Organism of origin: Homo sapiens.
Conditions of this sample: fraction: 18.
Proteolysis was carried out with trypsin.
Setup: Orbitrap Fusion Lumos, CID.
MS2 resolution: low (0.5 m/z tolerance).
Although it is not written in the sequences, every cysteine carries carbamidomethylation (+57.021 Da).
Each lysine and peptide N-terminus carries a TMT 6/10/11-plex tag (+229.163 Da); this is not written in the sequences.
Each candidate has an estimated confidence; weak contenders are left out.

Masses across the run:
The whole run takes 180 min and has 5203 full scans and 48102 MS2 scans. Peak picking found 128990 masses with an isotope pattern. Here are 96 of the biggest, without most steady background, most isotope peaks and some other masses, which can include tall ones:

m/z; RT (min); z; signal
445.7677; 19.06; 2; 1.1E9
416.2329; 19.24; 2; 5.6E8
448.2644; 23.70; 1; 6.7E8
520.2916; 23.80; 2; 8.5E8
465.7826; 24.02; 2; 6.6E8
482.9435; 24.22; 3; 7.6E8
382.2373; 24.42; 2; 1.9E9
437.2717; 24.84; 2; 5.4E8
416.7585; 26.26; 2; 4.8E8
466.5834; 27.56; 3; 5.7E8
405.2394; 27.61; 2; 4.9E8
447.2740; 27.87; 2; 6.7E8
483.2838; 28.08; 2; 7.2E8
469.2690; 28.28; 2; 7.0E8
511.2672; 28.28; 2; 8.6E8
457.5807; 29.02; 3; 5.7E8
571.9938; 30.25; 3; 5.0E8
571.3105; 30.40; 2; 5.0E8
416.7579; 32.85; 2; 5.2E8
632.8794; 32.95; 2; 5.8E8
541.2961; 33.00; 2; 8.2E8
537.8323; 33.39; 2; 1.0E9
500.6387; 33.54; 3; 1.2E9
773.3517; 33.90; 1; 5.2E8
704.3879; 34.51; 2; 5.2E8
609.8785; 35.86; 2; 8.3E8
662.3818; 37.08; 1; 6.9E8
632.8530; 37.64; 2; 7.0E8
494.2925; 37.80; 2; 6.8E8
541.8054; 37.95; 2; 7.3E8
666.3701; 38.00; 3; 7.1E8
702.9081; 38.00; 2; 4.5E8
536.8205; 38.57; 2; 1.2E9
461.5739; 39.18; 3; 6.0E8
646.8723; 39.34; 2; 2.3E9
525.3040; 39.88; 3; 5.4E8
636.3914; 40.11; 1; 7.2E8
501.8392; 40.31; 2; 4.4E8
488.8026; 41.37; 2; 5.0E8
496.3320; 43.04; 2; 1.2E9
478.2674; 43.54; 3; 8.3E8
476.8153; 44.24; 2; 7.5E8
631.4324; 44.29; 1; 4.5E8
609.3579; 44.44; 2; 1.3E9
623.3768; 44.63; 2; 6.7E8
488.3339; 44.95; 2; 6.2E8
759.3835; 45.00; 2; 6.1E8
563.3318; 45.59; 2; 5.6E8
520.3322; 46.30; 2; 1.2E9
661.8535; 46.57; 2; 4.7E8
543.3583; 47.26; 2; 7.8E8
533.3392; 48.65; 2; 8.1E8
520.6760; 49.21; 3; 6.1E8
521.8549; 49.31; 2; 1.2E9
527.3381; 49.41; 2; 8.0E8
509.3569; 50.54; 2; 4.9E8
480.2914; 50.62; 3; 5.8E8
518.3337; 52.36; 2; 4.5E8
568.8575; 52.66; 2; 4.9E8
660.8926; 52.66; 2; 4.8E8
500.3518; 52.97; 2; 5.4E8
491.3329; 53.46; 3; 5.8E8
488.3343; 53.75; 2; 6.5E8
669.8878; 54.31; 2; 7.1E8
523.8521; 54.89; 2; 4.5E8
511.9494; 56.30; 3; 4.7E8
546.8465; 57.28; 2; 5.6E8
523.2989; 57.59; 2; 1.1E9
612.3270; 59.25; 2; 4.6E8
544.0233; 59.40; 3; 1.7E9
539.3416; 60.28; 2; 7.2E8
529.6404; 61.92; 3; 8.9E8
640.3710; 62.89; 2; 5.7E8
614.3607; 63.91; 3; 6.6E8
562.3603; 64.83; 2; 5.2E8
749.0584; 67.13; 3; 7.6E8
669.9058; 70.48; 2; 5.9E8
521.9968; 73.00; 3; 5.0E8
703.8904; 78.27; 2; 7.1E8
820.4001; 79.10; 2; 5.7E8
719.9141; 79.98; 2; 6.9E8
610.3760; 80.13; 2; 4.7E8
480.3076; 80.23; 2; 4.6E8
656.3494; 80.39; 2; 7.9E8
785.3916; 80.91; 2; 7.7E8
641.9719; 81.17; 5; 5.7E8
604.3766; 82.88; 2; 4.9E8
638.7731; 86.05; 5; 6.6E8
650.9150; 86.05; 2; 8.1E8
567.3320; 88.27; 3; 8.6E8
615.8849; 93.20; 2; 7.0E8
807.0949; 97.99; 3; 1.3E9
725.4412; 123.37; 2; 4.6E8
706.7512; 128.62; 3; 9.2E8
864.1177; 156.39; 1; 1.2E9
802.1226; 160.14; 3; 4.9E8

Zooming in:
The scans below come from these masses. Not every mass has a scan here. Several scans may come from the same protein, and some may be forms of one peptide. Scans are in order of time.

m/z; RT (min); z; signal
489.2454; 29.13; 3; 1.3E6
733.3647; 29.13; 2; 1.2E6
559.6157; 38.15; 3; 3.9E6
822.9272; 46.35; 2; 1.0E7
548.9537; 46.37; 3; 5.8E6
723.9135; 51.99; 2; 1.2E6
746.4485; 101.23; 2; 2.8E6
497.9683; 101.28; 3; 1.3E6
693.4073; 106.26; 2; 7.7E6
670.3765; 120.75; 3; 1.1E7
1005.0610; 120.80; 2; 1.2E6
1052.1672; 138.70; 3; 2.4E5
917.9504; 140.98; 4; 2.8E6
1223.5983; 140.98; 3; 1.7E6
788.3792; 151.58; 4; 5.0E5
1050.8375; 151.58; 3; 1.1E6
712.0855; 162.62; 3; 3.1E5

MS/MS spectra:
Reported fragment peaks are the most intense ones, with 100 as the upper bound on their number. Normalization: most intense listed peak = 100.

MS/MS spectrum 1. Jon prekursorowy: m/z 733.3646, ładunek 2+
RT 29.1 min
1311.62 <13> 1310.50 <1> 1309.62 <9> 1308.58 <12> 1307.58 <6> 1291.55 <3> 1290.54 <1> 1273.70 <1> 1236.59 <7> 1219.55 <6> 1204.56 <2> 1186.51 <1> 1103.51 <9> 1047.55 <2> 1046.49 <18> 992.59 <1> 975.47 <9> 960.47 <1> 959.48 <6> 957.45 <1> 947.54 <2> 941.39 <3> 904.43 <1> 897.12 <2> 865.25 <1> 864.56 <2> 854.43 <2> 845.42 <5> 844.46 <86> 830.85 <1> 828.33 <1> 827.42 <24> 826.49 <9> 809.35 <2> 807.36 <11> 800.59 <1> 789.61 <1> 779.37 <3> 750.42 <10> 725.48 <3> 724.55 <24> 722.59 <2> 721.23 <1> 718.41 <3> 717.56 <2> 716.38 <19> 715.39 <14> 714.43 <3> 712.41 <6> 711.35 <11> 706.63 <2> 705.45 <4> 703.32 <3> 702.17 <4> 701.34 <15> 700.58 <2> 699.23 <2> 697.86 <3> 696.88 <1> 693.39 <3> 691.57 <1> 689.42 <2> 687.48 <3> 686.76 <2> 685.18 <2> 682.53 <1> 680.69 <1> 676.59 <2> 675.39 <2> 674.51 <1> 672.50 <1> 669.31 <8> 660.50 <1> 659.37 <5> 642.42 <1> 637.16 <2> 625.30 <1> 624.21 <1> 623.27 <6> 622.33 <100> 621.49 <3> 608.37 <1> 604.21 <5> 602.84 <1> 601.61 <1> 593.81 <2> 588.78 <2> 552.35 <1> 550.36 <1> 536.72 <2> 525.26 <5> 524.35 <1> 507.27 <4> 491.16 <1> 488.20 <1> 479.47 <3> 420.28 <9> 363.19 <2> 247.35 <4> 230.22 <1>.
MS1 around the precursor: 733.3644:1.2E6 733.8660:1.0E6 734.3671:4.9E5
Annotation: y6 (659.37), y7 +G (716.38), y8 +Q (844.46), y9 +D (959.48), y10 +S (1046.49), b1 +W(kyn) (420.28), b2 +S (507.27), b3 +D (622.33), b4 +Q (750.42), b5 +G (807.36), b7 +PA (975.47), b8 +Q (1103.51), b9 +T (1204.56), b10 +S (1291.55), y8-H2O (826.49), y8-NH3 (827.42), y9-H2O (941.39), b3-H2O (604.21), a5 (779.37), precursor-H2O 2+ (724.55), b3 isotope (623.27), y6 isotope (660.50), y7 isotope (717.56), y8-NH3 isotope (828.33), y8 isotope (845.42), y9 isotope (960.47), y10 isotope (1047.55)
Ranking: {"W(kyn)SDQGPAQTSR": 0.90}
Source protein: 182 kDa tankyrase-1-binding protein (TNKS1BP1, Q9C0C2)

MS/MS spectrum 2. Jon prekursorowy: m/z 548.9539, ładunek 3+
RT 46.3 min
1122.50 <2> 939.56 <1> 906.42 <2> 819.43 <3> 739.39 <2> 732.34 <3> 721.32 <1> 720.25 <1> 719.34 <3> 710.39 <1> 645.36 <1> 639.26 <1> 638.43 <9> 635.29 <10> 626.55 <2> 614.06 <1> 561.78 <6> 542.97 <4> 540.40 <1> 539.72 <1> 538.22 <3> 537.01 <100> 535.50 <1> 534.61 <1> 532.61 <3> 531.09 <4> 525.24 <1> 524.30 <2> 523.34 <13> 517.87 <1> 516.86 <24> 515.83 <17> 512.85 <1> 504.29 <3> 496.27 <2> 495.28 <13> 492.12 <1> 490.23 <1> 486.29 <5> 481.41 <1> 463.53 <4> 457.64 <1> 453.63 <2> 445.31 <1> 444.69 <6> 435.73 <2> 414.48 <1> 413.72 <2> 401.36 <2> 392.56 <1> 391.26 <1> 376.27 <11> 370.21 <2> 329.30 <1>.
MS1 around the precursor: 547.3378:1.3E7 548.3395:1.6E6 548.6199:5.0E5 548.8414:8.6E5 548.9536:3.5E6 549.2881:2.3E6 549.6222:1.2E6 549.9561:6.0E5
Annotation: y1 +K (376.27), y2 +F (523.34), y3 +D (638.43), y4 +T (739.39), y4 2+ (370.21), b6 (732.34), b7 +S (819.43), b9 2+ +ST (504.29), b10 2+ +D (561.78), b11 2+ +F (635.29), b8-H2O 2+ (444.69), b9-H2O 2+ (495.28), precursor-H2O 3+ (542.97), y2 isotope (524.30), y3 isotope (639.26)
Ranking: {"VSDGGSSSTDFK": 0.99}
Source protein: E3 ubiquitin-protein ligase HUWE1 (HUWE1, Q7Z6Z7)

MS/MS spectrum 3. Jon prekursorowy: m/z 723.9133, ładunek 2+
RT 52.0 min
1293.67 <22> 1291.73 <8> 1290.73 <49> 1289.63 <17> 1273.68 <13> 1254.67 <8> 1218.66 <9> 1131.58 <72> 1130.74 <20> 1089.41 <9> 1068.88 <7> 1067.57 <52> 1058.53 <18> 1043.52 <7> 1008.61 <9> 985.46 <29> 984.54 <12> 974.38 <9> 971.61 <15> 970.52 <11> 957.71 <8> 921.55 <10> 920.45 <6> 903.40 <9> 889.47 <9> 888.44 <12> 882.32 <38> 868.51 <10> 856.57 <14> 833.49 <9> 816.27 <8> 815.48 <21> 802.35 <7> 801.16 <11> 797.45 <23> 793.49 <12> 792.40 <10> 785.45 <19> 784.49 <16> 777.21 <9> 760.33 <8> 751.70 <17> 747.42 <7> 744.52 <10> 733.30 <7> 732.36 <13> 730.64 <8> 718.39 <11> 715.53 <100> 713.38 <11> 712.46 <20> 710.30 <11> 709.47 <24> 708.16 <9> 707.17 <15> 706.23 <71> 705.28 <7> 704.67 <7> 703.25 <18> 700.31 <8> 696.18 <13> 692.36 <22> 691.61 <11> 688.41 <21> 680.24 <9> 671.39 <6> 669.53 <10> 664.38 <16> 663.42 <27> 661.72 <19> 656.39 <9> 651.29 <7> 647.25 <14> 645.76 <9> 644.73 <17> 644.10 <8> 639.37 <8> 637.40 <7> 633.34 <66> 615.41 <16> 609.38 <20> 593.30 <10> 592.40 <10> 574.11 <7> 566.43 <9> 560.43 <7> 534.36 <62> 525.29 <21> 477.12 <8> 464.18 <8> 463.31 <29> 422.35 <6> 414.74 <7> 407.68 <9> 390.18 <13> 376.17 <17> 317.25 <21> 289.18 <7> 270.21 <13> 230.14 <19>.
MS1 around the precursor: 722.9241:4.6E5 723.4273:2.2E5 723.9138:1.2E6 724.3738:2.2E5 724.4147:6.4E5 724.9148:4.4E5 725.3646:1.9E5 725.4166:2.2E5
Annotation: y1 +K (376.17), y2 +S (463.31), y3 +E (592.40), y4 +A (663.42), y5 +E (792.40), y6 +Q (920.45), y8 +PL (1130.74), b1 +S (317.25), b5 (784.49), b7 +AE (984.54), b4-H2O (637.40), a1 (289.18), a8 (1043.52), y2 isotope (464.18)
Ranking: {"SPLQEAESK": 0.90}
Source protein: Centrosome-associated protein ALMS1 (ALMS1, Q8TCU4)

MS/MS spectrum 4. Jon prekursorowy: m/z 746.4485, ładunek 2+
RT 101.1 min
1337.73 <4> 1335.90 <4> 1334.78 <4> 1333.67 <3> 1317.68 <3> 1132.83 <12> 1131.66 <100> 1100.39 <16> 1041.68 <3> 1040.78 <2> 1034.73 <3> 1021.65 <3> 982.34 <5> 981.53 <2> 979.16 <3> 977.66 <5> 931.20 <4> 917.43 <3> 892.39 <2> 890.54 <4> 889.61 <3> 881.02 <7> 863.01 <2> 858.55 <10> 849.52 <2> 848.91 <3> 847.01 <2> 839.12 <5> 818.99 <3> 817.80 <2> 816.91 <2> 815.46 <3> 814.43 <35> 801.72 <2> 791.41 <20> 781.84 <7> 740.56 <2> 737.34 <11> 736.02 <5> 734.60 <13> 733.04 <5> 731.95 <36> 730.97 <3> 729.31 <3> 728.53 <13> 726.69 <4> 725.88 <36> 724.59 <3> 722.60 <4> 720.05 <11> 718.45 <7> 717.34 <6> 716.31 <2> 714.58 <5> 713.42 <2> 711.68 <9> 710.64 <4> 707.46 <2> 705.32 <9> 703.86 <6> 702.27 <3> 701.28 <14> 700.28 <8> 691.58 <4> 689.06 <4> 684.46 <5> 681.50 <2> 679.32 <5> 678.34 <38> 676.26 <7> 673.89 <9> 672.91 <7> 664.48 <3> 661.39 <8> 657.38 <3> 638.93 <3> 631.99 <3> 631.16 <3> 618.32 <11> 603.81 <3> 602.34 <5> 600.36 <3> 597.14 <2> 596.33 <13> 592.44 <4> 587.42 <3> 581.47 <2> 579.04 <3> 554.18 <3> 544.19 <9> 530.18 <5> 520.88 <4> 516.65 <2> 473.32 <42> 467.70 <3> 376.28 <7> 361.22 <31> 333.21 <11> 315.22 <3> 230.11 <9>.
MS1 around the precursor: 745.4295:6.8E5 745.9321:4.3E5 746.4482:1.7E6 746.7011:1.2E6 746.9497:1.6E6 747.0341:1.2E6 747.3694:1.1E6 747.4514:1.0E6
Annotation: y5 (581.47), y6 +P (678.34), y7 +I (791.41), y8 +V (890.54), y9 +S (977.66), y11 +PG (1131.66), b1 +M (361.22), b4 +PGS (602.34), b5 +V (701.28), b6 +I (814.43), b11 (1317.68), y6-NH3 (661.39), a1 (333.21), precursor-H2O 2+ (737.34), y6 isotope (679.32), b5 isotope (702.27), b6 isotope (815.46), y11 isotope (1132.83)
Ranking: {"MPGSVIPPPLVR": 0.99}
Source protein: Transcriptional repressor p66-alpha (GATAD2A, Q86YP4)

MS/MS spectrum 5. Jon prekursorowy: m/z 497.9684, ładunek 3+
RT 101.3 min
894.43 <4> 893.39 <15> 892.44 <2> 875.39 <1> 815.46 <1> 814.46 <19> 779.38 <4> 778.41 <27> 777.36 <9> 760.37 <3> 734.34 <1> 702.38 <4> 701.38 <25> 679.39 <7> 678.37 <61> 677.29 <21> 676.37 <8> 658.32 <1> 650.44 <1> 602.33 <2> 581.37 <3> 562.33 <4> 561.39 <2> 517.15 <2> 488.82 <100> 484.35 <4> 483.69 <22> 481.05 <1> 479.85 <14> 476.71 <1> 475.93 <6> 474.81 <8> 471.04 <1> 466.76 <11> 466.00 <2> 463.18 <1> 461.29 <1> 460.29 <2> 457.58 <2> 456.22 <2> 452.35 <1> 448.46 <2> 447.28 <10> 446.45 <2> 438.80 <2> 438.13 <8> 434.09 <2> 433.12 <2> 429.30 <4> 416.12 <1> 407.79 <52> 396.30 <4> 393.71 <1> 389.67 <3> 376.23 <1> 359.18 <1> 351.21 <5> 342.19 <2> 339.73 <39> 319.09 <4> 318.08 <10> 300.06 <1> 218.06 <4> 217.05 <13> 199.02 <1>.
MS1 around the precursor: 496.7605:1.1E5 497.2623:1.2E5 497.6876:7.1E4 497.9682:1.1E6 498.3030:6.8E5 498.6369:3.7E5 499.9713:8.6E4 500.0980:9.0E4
The same neutral mass as scan 4, in a different charge state and at about the same time. The peaks in common include scan 4's b5, b6, y5 and y6.
Annotation: y4 (484.35), y5 +P (581.37), y6 +P (678.37), y6 2+ (339.73), y7 2+ +I (396.30), y9 2+ +SV (488.82), b5 (701.38), b6 +I (814.46), b6 2+ (407.79), b7-H2O 2+ (447.28), y6 isotope (679.39), b5 isotope (702.38), b6 isotope (815.46)
Ranking: {"MPGSVIPPPLVR": 0.99}
Source protein: Transcriptional repressor p66-alpha (GATAD2A, Q86YP4)

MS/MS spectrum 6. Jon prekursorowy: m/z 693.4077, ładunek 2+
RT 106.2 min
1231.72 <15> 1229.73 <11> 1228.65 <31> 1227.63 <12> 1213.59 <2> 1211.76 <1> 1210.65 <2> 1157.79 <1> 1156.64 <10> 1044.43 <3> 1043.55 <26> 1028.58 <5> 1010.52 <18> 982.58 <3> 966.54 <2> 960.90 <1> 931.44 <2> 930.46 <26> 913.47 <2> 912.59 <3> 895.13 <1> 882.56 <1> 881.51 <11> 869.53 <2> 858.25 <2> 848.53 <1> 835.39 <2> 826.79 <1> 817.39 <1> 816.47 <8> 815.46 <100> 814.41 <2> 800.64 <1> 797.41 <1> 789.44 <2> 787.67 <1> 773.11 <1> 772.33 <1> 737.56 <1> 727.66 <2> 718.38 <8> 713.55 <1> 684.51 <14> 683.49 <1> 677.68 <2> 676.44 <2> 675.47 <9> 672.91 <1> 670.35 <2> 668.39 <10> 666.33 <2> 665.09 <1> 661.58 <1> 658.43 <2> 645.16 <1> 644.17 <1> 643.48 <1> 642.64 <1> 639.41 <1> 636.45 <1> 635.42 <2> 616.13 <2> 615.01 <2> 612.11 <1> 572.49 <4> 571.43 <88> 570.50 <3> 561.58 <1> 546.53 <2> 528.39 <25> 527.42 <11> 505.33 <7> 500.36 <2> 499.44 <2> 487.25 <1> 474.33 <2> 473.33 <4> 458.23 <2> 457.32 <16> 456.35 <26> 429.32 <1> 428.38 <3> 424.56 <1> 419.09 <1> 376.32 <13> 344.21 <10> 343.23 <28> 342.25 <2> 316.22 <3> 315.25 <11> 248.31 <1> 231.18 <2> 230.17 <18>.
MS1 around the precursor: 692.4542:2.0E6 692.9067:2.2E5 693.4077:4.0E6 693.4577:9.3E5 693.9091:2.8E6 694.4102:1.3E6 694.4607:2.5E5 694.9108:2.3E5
Annotation: y1 +K (376.32), y2 +E (505.33), y3 +Y (668.39), y4 +F (815.46), y5 +D (930.46), y6 +I (1043.55), b1 +L (343.23), b2 +I (456.35), b3 +D (571.43), b4 +F (718.38), b5 +Y (881.51), b6 +E (1010.52), y5-H2O (912.59), a1 (315.25), a2 (428.38), a6 (982.58), precursor-H2O 2+ (684.51), b3 isotope (572.49), y4 isotope (816.47), b5 isotope (882.56), y5 isotope (931.44), y6 isotope (1044.43)
Ranking: {"LIDFYEK": 0.45, "LLDFYEK": 0.35, "ILDFYEK": 0.20}
Source protein: E3 ubiquitin-protein ligase HUWE1 (HUWE1, Q7Z6Z7) (or a close relative)

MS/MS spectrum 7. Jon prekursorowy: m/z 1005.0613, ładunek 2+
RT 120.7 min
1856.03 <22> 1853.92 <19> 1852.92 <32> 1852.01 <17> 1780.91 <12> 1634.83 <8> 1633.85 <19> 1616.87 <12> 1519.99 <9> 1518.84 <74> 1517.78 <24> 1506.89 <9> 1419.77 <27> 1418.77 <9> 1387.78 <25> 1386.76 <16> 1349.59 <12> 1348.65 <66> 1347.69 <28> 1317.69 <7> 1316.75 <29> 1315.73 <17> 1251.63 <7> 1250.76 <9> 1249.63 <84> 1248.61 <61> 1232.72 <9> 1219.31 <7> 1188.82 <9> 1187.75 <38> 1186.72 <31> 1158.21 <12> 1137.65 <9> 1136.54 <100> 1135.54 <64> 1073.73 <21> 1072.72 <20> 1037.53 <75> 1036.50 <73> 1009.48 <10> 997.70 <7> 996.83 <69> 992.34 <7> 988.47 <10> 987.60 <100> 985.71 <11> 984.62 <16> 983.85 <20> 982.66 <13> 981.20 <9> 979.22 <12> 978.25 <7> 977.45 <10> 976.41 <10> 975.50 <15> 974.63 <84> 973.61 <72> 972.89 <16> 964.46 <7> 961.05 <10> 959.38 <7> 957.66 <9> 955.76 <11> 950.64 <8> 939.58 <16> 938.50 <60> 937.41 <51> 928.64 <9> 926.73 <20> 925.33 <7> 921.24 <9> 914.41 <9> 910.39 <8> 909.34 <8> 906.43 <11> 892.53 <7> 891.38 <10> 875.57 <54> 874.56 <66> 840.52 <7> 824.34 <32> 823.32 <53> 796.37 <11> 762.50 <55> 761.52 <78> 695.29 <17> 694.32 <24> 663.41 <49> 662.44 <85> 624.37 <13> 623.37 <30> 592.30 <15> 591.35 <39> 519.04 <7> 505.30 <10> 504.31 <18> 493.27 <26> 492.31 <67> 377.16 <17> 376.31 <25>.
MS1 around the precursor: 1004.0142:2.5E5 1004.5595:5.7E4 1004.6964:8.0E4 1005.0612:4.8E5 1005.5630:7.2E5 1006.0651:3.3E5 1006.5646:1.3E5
Annotation: y1 +K (376.31), y2 +Q (504.31), y3 +S (591.35), y4 +A (662.44), y5 +V (761.52), y6 +I (874.56), y7 +V (973.61), y8 +V (1072.72), y9 +N (1186.72), y10 +E (1315.73), y11 +A (1386.76), y12 +M (1517.78), b2 +FD (492.31), b3 +M (623.37), b4 +A (694.32), b5 +E (823.32), b6 +N (937.41), b7 +V (1036.50), b8 +V (1135.54), b9 +I (1248.61), b10 +V (1347.69), b11 +A (1418.77), b13 +SQ (1633.85), b13-NH3 (1616.87), a6 (909.34), b2 isotope (493.27), y3 isotope (592.30), b3 isotope (624.37), b5 isotope (824.34), b13 isotope (1634.83)
Ranking: {"FDMAENVVIVASQK": 0.99}
Source protein: E3 ubiquitin-protein ligase HUWE1 (HUWE1, Q7Z6Z7)

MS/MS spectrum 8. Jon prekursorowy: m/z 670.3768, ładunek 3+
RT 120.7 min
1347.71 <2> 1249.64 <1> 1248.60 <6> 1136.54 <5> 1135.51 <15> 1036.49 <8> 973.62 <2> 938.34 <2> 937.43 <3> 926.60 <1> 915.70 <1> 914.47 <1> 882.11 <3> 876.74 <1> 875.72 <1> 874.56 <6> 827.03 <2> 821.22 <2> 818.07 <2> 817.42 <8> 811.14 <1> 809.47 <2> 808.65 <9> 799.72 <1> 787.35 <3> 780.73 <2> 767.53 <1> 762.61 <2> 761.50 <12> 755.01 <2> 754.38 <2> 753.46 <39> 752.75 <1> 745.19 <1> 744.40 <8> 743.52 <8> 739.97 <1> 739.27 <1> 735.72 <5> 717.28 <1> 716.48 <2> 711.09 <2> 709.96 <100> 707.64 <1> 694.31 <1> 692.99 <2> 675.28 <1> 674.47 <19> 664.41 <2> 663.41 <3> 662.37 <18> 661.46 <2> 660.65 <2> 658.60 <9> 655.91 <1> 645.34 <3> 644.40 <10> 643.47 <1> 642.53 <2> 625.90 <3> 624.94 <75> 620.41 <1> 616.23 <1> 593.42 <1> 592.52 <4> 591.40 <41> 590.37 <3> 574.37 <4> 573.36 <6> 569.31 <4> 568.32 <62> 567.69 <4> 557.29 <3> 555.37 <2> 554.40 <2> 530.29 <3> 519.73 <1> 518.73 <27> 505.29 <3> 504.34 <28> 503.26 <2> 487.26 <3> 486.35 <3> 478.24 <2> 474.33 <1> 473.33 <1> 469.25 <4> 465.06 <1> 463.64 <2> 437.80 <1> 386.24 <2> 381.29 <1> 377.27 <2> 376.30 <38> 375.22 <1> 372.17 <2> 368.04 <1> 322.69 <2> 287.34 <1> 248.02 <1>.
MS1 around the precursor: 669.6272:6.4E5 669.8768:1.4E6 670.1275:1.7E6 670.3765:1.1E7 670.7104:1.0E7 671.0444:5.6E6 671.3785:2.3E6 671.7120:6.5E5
Same neutral mass as scan 7, in a different charge state and at about the same time. The peaks in common include scan 7's b9, y1, y2, y3, y4, y5, y6 and y7.
Annotation: y1 +K (376.30), y2 +Q (504.34), y3 +S (591.40), y4 +A (662.37), y5 +V (761.50), y6 +I (874.56), y7 +V (973.62), y10 2+ +ENV (658.60), b1 +F (377.27), b6 (937.43), b7 +V (1036.49), b7 2+ (518.73), b8 +V (1135.51), b8 2+ (568.32), b9 +I (1248.60), b9 2+ (624.94), b10 2+ +V (674.47), b11 2+ +A (709.96), b12 2+ +S (753.46), y2-H2O (486.35), y3-H2O (573.36), y4-H2O (644.40), y5-H2O (743.52), b13-H2O 2+ or y13-NH3 2+ (808.65), b13 2+ or y13 2+ (817.42), y2 isotope (505.29), y3 isotope (592.52), y4 isotope (663.41), y5 isotope (762.61), y6 isotope (875.72), b6 isotope (938.34), b8 isotope (1136.54), b9 isotope (1249.64)
Ranking: {"FDMAENVVIVASQK": 0.99}
Source protein: E3 ubiquitin-protein ligase HUWE1 (HUWE1, Q7Z6Z7)

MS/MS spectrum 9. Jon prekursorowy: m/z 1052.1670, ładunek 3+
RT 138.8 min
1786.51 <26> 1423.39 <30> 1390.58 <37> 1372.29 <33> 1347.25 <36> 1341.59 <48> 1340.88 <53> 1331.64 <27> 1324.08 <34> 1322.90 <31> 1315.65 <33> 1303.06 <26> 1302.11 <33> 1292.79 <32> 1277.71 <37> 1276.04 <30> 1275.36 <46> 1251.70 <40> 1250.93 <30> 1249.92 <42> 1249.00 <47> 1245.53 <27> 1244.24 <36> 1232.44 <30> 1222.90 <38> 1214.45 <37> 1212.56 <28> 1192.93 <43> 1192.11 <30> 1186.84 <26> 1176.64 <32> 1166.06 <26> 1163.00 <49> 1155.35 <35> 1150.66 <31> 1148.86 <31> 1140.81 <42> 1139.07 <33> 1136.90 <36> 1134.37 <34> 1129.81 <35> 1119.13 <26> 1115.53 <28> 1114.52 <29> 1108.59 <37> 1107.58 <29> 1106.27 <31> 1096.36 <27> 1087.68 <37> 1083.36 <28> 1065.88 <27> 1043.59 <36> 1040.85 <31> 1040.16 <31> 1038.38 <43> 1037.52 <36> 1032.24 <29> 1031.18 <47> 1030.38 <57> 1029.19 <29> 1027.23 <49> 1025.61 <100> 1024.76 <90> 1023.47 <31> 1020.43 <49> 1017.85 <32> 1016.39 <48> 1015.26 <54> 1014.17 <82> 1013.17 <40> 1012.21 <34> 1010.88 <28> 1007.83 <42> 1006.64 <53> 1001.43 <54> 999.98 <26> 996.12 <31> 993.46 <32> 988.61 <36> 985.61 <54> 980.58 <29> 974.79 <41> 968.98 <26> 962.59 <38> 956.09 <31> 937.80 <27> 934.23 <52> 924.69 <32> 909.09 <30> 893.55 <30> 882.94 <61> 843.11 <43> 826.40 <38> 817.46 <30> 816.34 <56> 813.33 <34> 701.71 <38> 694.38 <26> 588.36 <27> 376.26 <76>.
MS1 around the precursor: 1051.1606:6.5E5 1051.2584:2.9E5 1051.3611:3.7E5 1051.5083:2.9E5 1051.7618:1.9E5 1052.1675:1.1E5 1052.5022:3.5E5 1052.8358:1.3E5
Annotation: y1 +K (376.26), y3 +LV (588.36), y4 +L (701.71), y5 +D (816.34), y6 +W(kyn) (1006.64), y14 2+ (937.80), y16 2+ +SS (1024.76), b8 (1107.58), b14 2+ (813.33), b15 2+ +C (893.55), b17 2+ +TD (1001.43), b22 2+ (1340.88), b23 2+ +V (1390.58), b18-H2O 2+ (1065.88), b22-H2O 2+ (1331.64), y5 isotope (817.46), y6 isotope (1007.83)
Ranking: {"ACSPCSSQSSSSGICTDFW(kyn)DLLVK": 0.40}
Source protein: E3 ubiquitin-protein ligase HUWE1 (HUWE1, Q7Z6Z7), if the peptide is right

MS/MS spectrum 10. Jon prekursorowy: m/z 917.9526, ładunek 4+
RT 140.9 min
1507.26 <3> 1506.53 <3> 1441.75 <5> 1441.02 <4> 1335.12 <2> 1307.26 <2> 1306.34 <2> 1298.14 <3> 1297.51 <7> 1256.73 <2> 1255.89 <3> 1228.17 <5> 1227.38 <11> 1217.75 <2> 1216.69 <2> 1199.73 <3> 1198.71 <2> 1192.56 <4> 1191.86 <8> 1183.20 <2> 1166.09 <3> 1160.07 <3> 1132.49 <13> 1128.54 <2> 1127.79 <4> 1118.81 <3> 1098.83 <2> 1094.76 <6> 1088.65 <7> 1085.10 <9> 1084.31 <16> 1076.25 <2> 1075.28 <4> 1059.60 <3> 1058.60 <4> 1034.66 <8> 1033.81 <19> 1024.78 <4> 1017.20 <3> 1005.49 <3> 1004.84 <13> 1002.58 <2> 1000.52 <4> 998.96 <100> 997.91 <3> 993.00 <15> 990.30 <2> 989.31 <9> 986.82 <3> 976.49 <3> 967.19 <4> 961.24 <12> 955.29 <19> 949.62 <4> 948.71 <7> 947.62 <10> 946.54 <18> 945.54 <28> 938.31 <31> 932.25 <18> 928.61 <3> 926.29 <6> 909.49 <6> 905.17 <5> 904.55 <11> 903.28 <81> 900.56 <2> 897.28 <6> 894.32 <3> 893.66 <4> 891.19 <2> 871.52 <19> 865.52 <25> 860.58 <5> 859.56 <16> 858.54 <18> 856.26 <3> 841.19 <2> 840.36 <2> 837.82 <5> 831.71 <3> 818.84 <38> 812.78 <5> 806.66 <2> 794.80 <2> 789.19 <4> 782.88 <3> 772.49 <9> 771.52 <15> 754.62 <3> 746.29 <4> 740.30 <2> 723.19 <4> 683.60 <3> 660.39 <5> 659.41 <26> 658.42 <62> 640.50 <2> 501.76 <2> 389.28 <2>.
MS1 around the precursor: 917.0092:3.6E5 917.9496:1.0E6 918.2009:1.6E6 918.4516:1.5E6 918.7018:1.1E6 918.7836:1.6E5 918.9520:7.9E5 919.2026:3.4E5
Annotation: y3 +LTR (389.28), y6 +PTA (658.42), y7 +I (771.52), y8 +S (858.54), y9 +S (945.54), y10 +L (1058.60), y12 +GT (1216.69), y19 2+ (932.25), y28 3+ (998.96), b8 (1132.49), b16 2+ (1033.81), b17 2+ +T (1084.31), b19 2+ +SQ (1191.86), b20 2+ +A (1227.38), y12-H2O (1198.71), y12-NH3 (1199.73), y6 isotope (659.41), y7 isotope (772.49), y9 isotope (946.54), y10 isotope (1059.60), y12 isotope (1217.75)
Ranking: {"SDDELLDDFFHDQSTATSQAGTLSSIPTALTR": 0.99}
Source protein: E3 ubiquitin-protein ligase HUWE1 (HUWE1, Q7Z6Z7)

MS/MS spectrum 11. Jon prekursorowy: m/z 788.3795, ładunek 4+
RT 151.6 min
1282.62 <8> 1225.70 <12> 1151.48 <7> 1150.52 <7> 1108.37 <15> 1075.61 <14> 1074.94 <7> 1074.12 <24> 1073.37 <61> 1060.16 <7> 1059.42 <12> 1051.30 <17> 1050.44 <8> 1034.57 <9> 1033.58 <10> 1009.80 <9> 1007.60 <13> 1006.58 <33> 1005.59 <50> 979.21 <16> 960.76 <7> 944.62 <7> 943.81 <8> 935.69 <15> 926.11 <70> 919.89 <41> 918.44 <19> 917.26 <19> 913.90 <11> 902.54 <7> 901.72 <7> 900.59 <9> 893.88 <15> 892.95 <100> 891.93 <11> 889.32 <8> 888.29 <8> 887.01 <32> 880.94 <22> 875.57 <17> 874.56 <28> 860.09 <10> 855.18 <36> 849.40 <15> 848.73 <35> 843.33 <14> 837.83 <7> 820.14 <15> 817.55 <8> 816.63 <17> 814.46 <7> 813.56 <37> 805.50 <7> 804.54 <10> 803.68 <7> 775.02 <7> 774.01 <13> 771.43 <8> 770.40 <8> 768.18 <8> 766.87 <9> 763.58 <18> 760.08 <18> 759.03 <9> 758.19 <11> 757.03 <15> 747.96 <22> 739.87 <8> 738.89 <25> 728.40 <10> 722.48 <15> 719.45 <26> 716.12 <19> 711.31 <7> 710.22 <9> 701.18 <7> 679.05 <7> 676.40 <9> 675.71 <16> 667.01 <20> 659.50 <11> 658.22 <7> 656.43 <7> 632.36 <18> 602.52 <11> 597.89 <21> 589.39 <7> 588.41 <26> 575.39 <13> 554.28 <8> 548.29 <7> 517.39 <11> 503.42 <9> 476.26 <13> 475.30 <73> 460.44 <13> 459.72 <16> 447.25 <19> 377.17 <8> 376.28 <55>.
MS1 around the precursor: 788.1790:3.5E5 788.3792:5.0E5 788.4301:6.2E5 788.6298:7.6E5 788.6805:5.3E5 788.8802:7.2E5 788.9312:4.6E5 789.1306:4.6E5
Annotation: y1 +K (376.28), y2 +V (475.30), y3 +L (588.41), y5 +DL (816.63), y10 2+ (763.58), y11 2+ +I (820.14), y12 2+ +G (848.73), y13 2+ +S (891.93), y14 2+ +S (935.69), b3 +ACS (548.29), b12 2+ (728.40), b13 2+ +G (757.03), b14 2+ +I (813.56), b16 2+ +CT (943.81), b20 2+ (1225.70), y15 2+ or b7 (979.21), y1 isotope (377.17), y2 isotope (476.26), y3 isotope (589.39), y5 isotope (817.55)
Ranking: {"ACSPCSSQSSSSGICTDFWDLLVK": 0.99}
Source protein: E3 ubiquitin-protein ligase HUWE1 (HUWE1, Q7Z6Z7)

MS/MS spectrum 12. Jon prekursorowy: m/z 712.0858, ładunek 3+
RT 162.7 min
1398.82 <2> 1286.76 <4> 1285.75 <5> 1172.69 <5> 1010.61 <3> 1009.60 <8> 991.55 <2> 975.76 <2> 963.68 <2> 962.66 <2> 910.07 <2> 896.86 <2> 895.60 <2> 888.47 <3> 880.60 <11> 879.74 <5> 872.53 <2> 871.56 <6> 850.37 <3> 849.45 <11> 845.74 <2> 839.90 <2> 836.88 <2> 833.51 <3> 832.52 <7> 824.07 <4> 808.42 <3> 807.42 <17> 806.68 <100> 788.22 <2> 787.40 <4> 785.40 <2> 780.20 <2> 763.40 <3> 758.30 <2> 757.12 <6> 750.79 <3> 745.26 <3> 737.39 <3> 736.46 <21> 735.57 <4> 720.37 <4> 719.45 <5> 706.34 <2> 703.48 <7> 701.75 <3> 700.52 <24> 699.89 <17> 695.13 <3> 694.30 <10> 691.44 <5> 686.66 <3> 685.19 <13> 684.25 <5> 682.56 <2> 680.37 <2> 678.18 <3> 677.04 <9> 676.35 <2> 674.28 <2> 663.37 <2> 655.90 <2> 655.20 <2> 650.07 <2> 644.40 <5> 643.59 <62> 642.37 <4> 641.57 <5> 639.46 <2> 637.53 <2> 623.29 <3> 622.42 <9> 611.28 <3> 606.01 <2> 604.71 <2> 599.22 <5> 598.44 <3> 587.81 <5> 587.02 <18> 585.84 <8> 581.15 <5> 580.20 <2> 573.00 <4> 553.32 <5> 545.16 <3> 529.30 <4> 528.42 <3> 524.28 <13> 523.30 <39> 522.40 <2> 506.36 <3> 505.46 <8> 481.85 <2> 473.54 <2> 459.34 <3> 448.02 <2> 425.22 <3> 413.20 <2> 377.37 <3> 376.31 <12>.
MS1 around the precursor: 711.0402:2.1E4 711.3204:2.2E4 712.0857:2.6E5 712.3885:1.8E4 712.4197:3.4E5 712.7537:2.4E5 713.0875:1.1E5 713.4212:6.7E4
Annotation: y1 +K (376.31), y2 +M(ox) (523.30), y3 +V (622.42), y4 +N (736.46), y5 +L (849.45), y6 +I (962.66), b3 +IPI (553.32), b7 (1009.60), b8 +Y (1172.69), b8 2+ (587.02), b9 +I (1285.75), b9 2+ (643.59), b10 +L (1398.82), b10 2+ (699.89), b12 2+ +NV (806.68), y4-NH3 (719.45), y5-NH3 (832.52), y1 isotope (377.37), y2 isotope (524.28), y3 isotope (623.29), y4 isotope (737.39), y5-NH3 isotope (833.51), y5 isotope (850.37), b7 isotope (1010.61), b9 isotope (1286.76)
Ranking: {"IPIPLMDYILNVM(ox)K": 0.99}
Source protein: E3 ubiquitin-protein ligase HUWE1 (HUWE1, Q7Z6Z7)

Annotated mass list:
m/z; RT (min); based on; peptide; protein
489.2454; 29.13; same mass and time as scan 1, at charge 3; W(kyn)SDQGPAQTSR; TNKS1BP1
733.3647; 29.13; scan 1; W(kyn)SDQGPAQTSR; TNKS1BP1
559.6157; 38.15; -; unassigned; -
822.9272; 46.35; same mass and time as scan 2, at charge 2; VSDGGSSSTDFK; HUWE1
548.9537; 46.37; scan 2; VSDGGSSSTDFK; HUWE1
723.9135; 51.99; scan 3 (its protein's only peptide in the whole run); SPLQEAESK; ALMS1 (rests on one peptide)
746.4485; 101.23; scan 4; MPGSVIPPPLVR; GATAD2A
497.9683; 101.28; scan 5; MPGSVIPPPLVR; GATAD2A
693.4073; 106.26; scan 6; LIDFYEK (I or L uncertain); HUWE1 (or a close relative)
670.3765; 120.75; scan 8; FDMAENVVIVASQK; HUWE1
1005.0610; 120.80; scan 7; FDMAENVVIVASQK; HUWE1
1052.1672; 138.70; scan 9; ACSPCSSQSSSSGICTDFW(kyn)DLLVK (only a guess); HUWE1, if the peptide is right
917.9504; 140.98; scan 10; SDDELLDDFFHDQSTATSQAGTLSSIPTALTR; HUWE1
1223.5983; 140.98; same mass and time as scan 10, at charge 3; SDDELLDDFFHDQSTATSQAGTLSSIPTALTR; HUWE1
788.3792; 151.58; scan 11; ACSPCSSQSSSSGICTDFWDLLVK; HUWE1
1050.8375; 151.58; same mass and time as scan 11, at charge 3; ACSPCSSQSSSSGICTDFWDLLVK; HUWE1
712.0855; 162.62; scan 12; IPIPLMDYILNVM(ox)K; HUWE1

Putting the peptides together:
- Scans 2, 6, 7, 8, 10, 11 and 12: 6 peptides of E3 ubiquitin-protein ligase HUWE1 (HUWE1, Q7Z6Z7). These scans cover residues 762-775, 1589-1595, 2619-2650, 3371-3394, 3559-3570 and 3684-3697 of its 4374 residues. 1 of the peptides could also come from a close relative. Scan 9 may belong here too.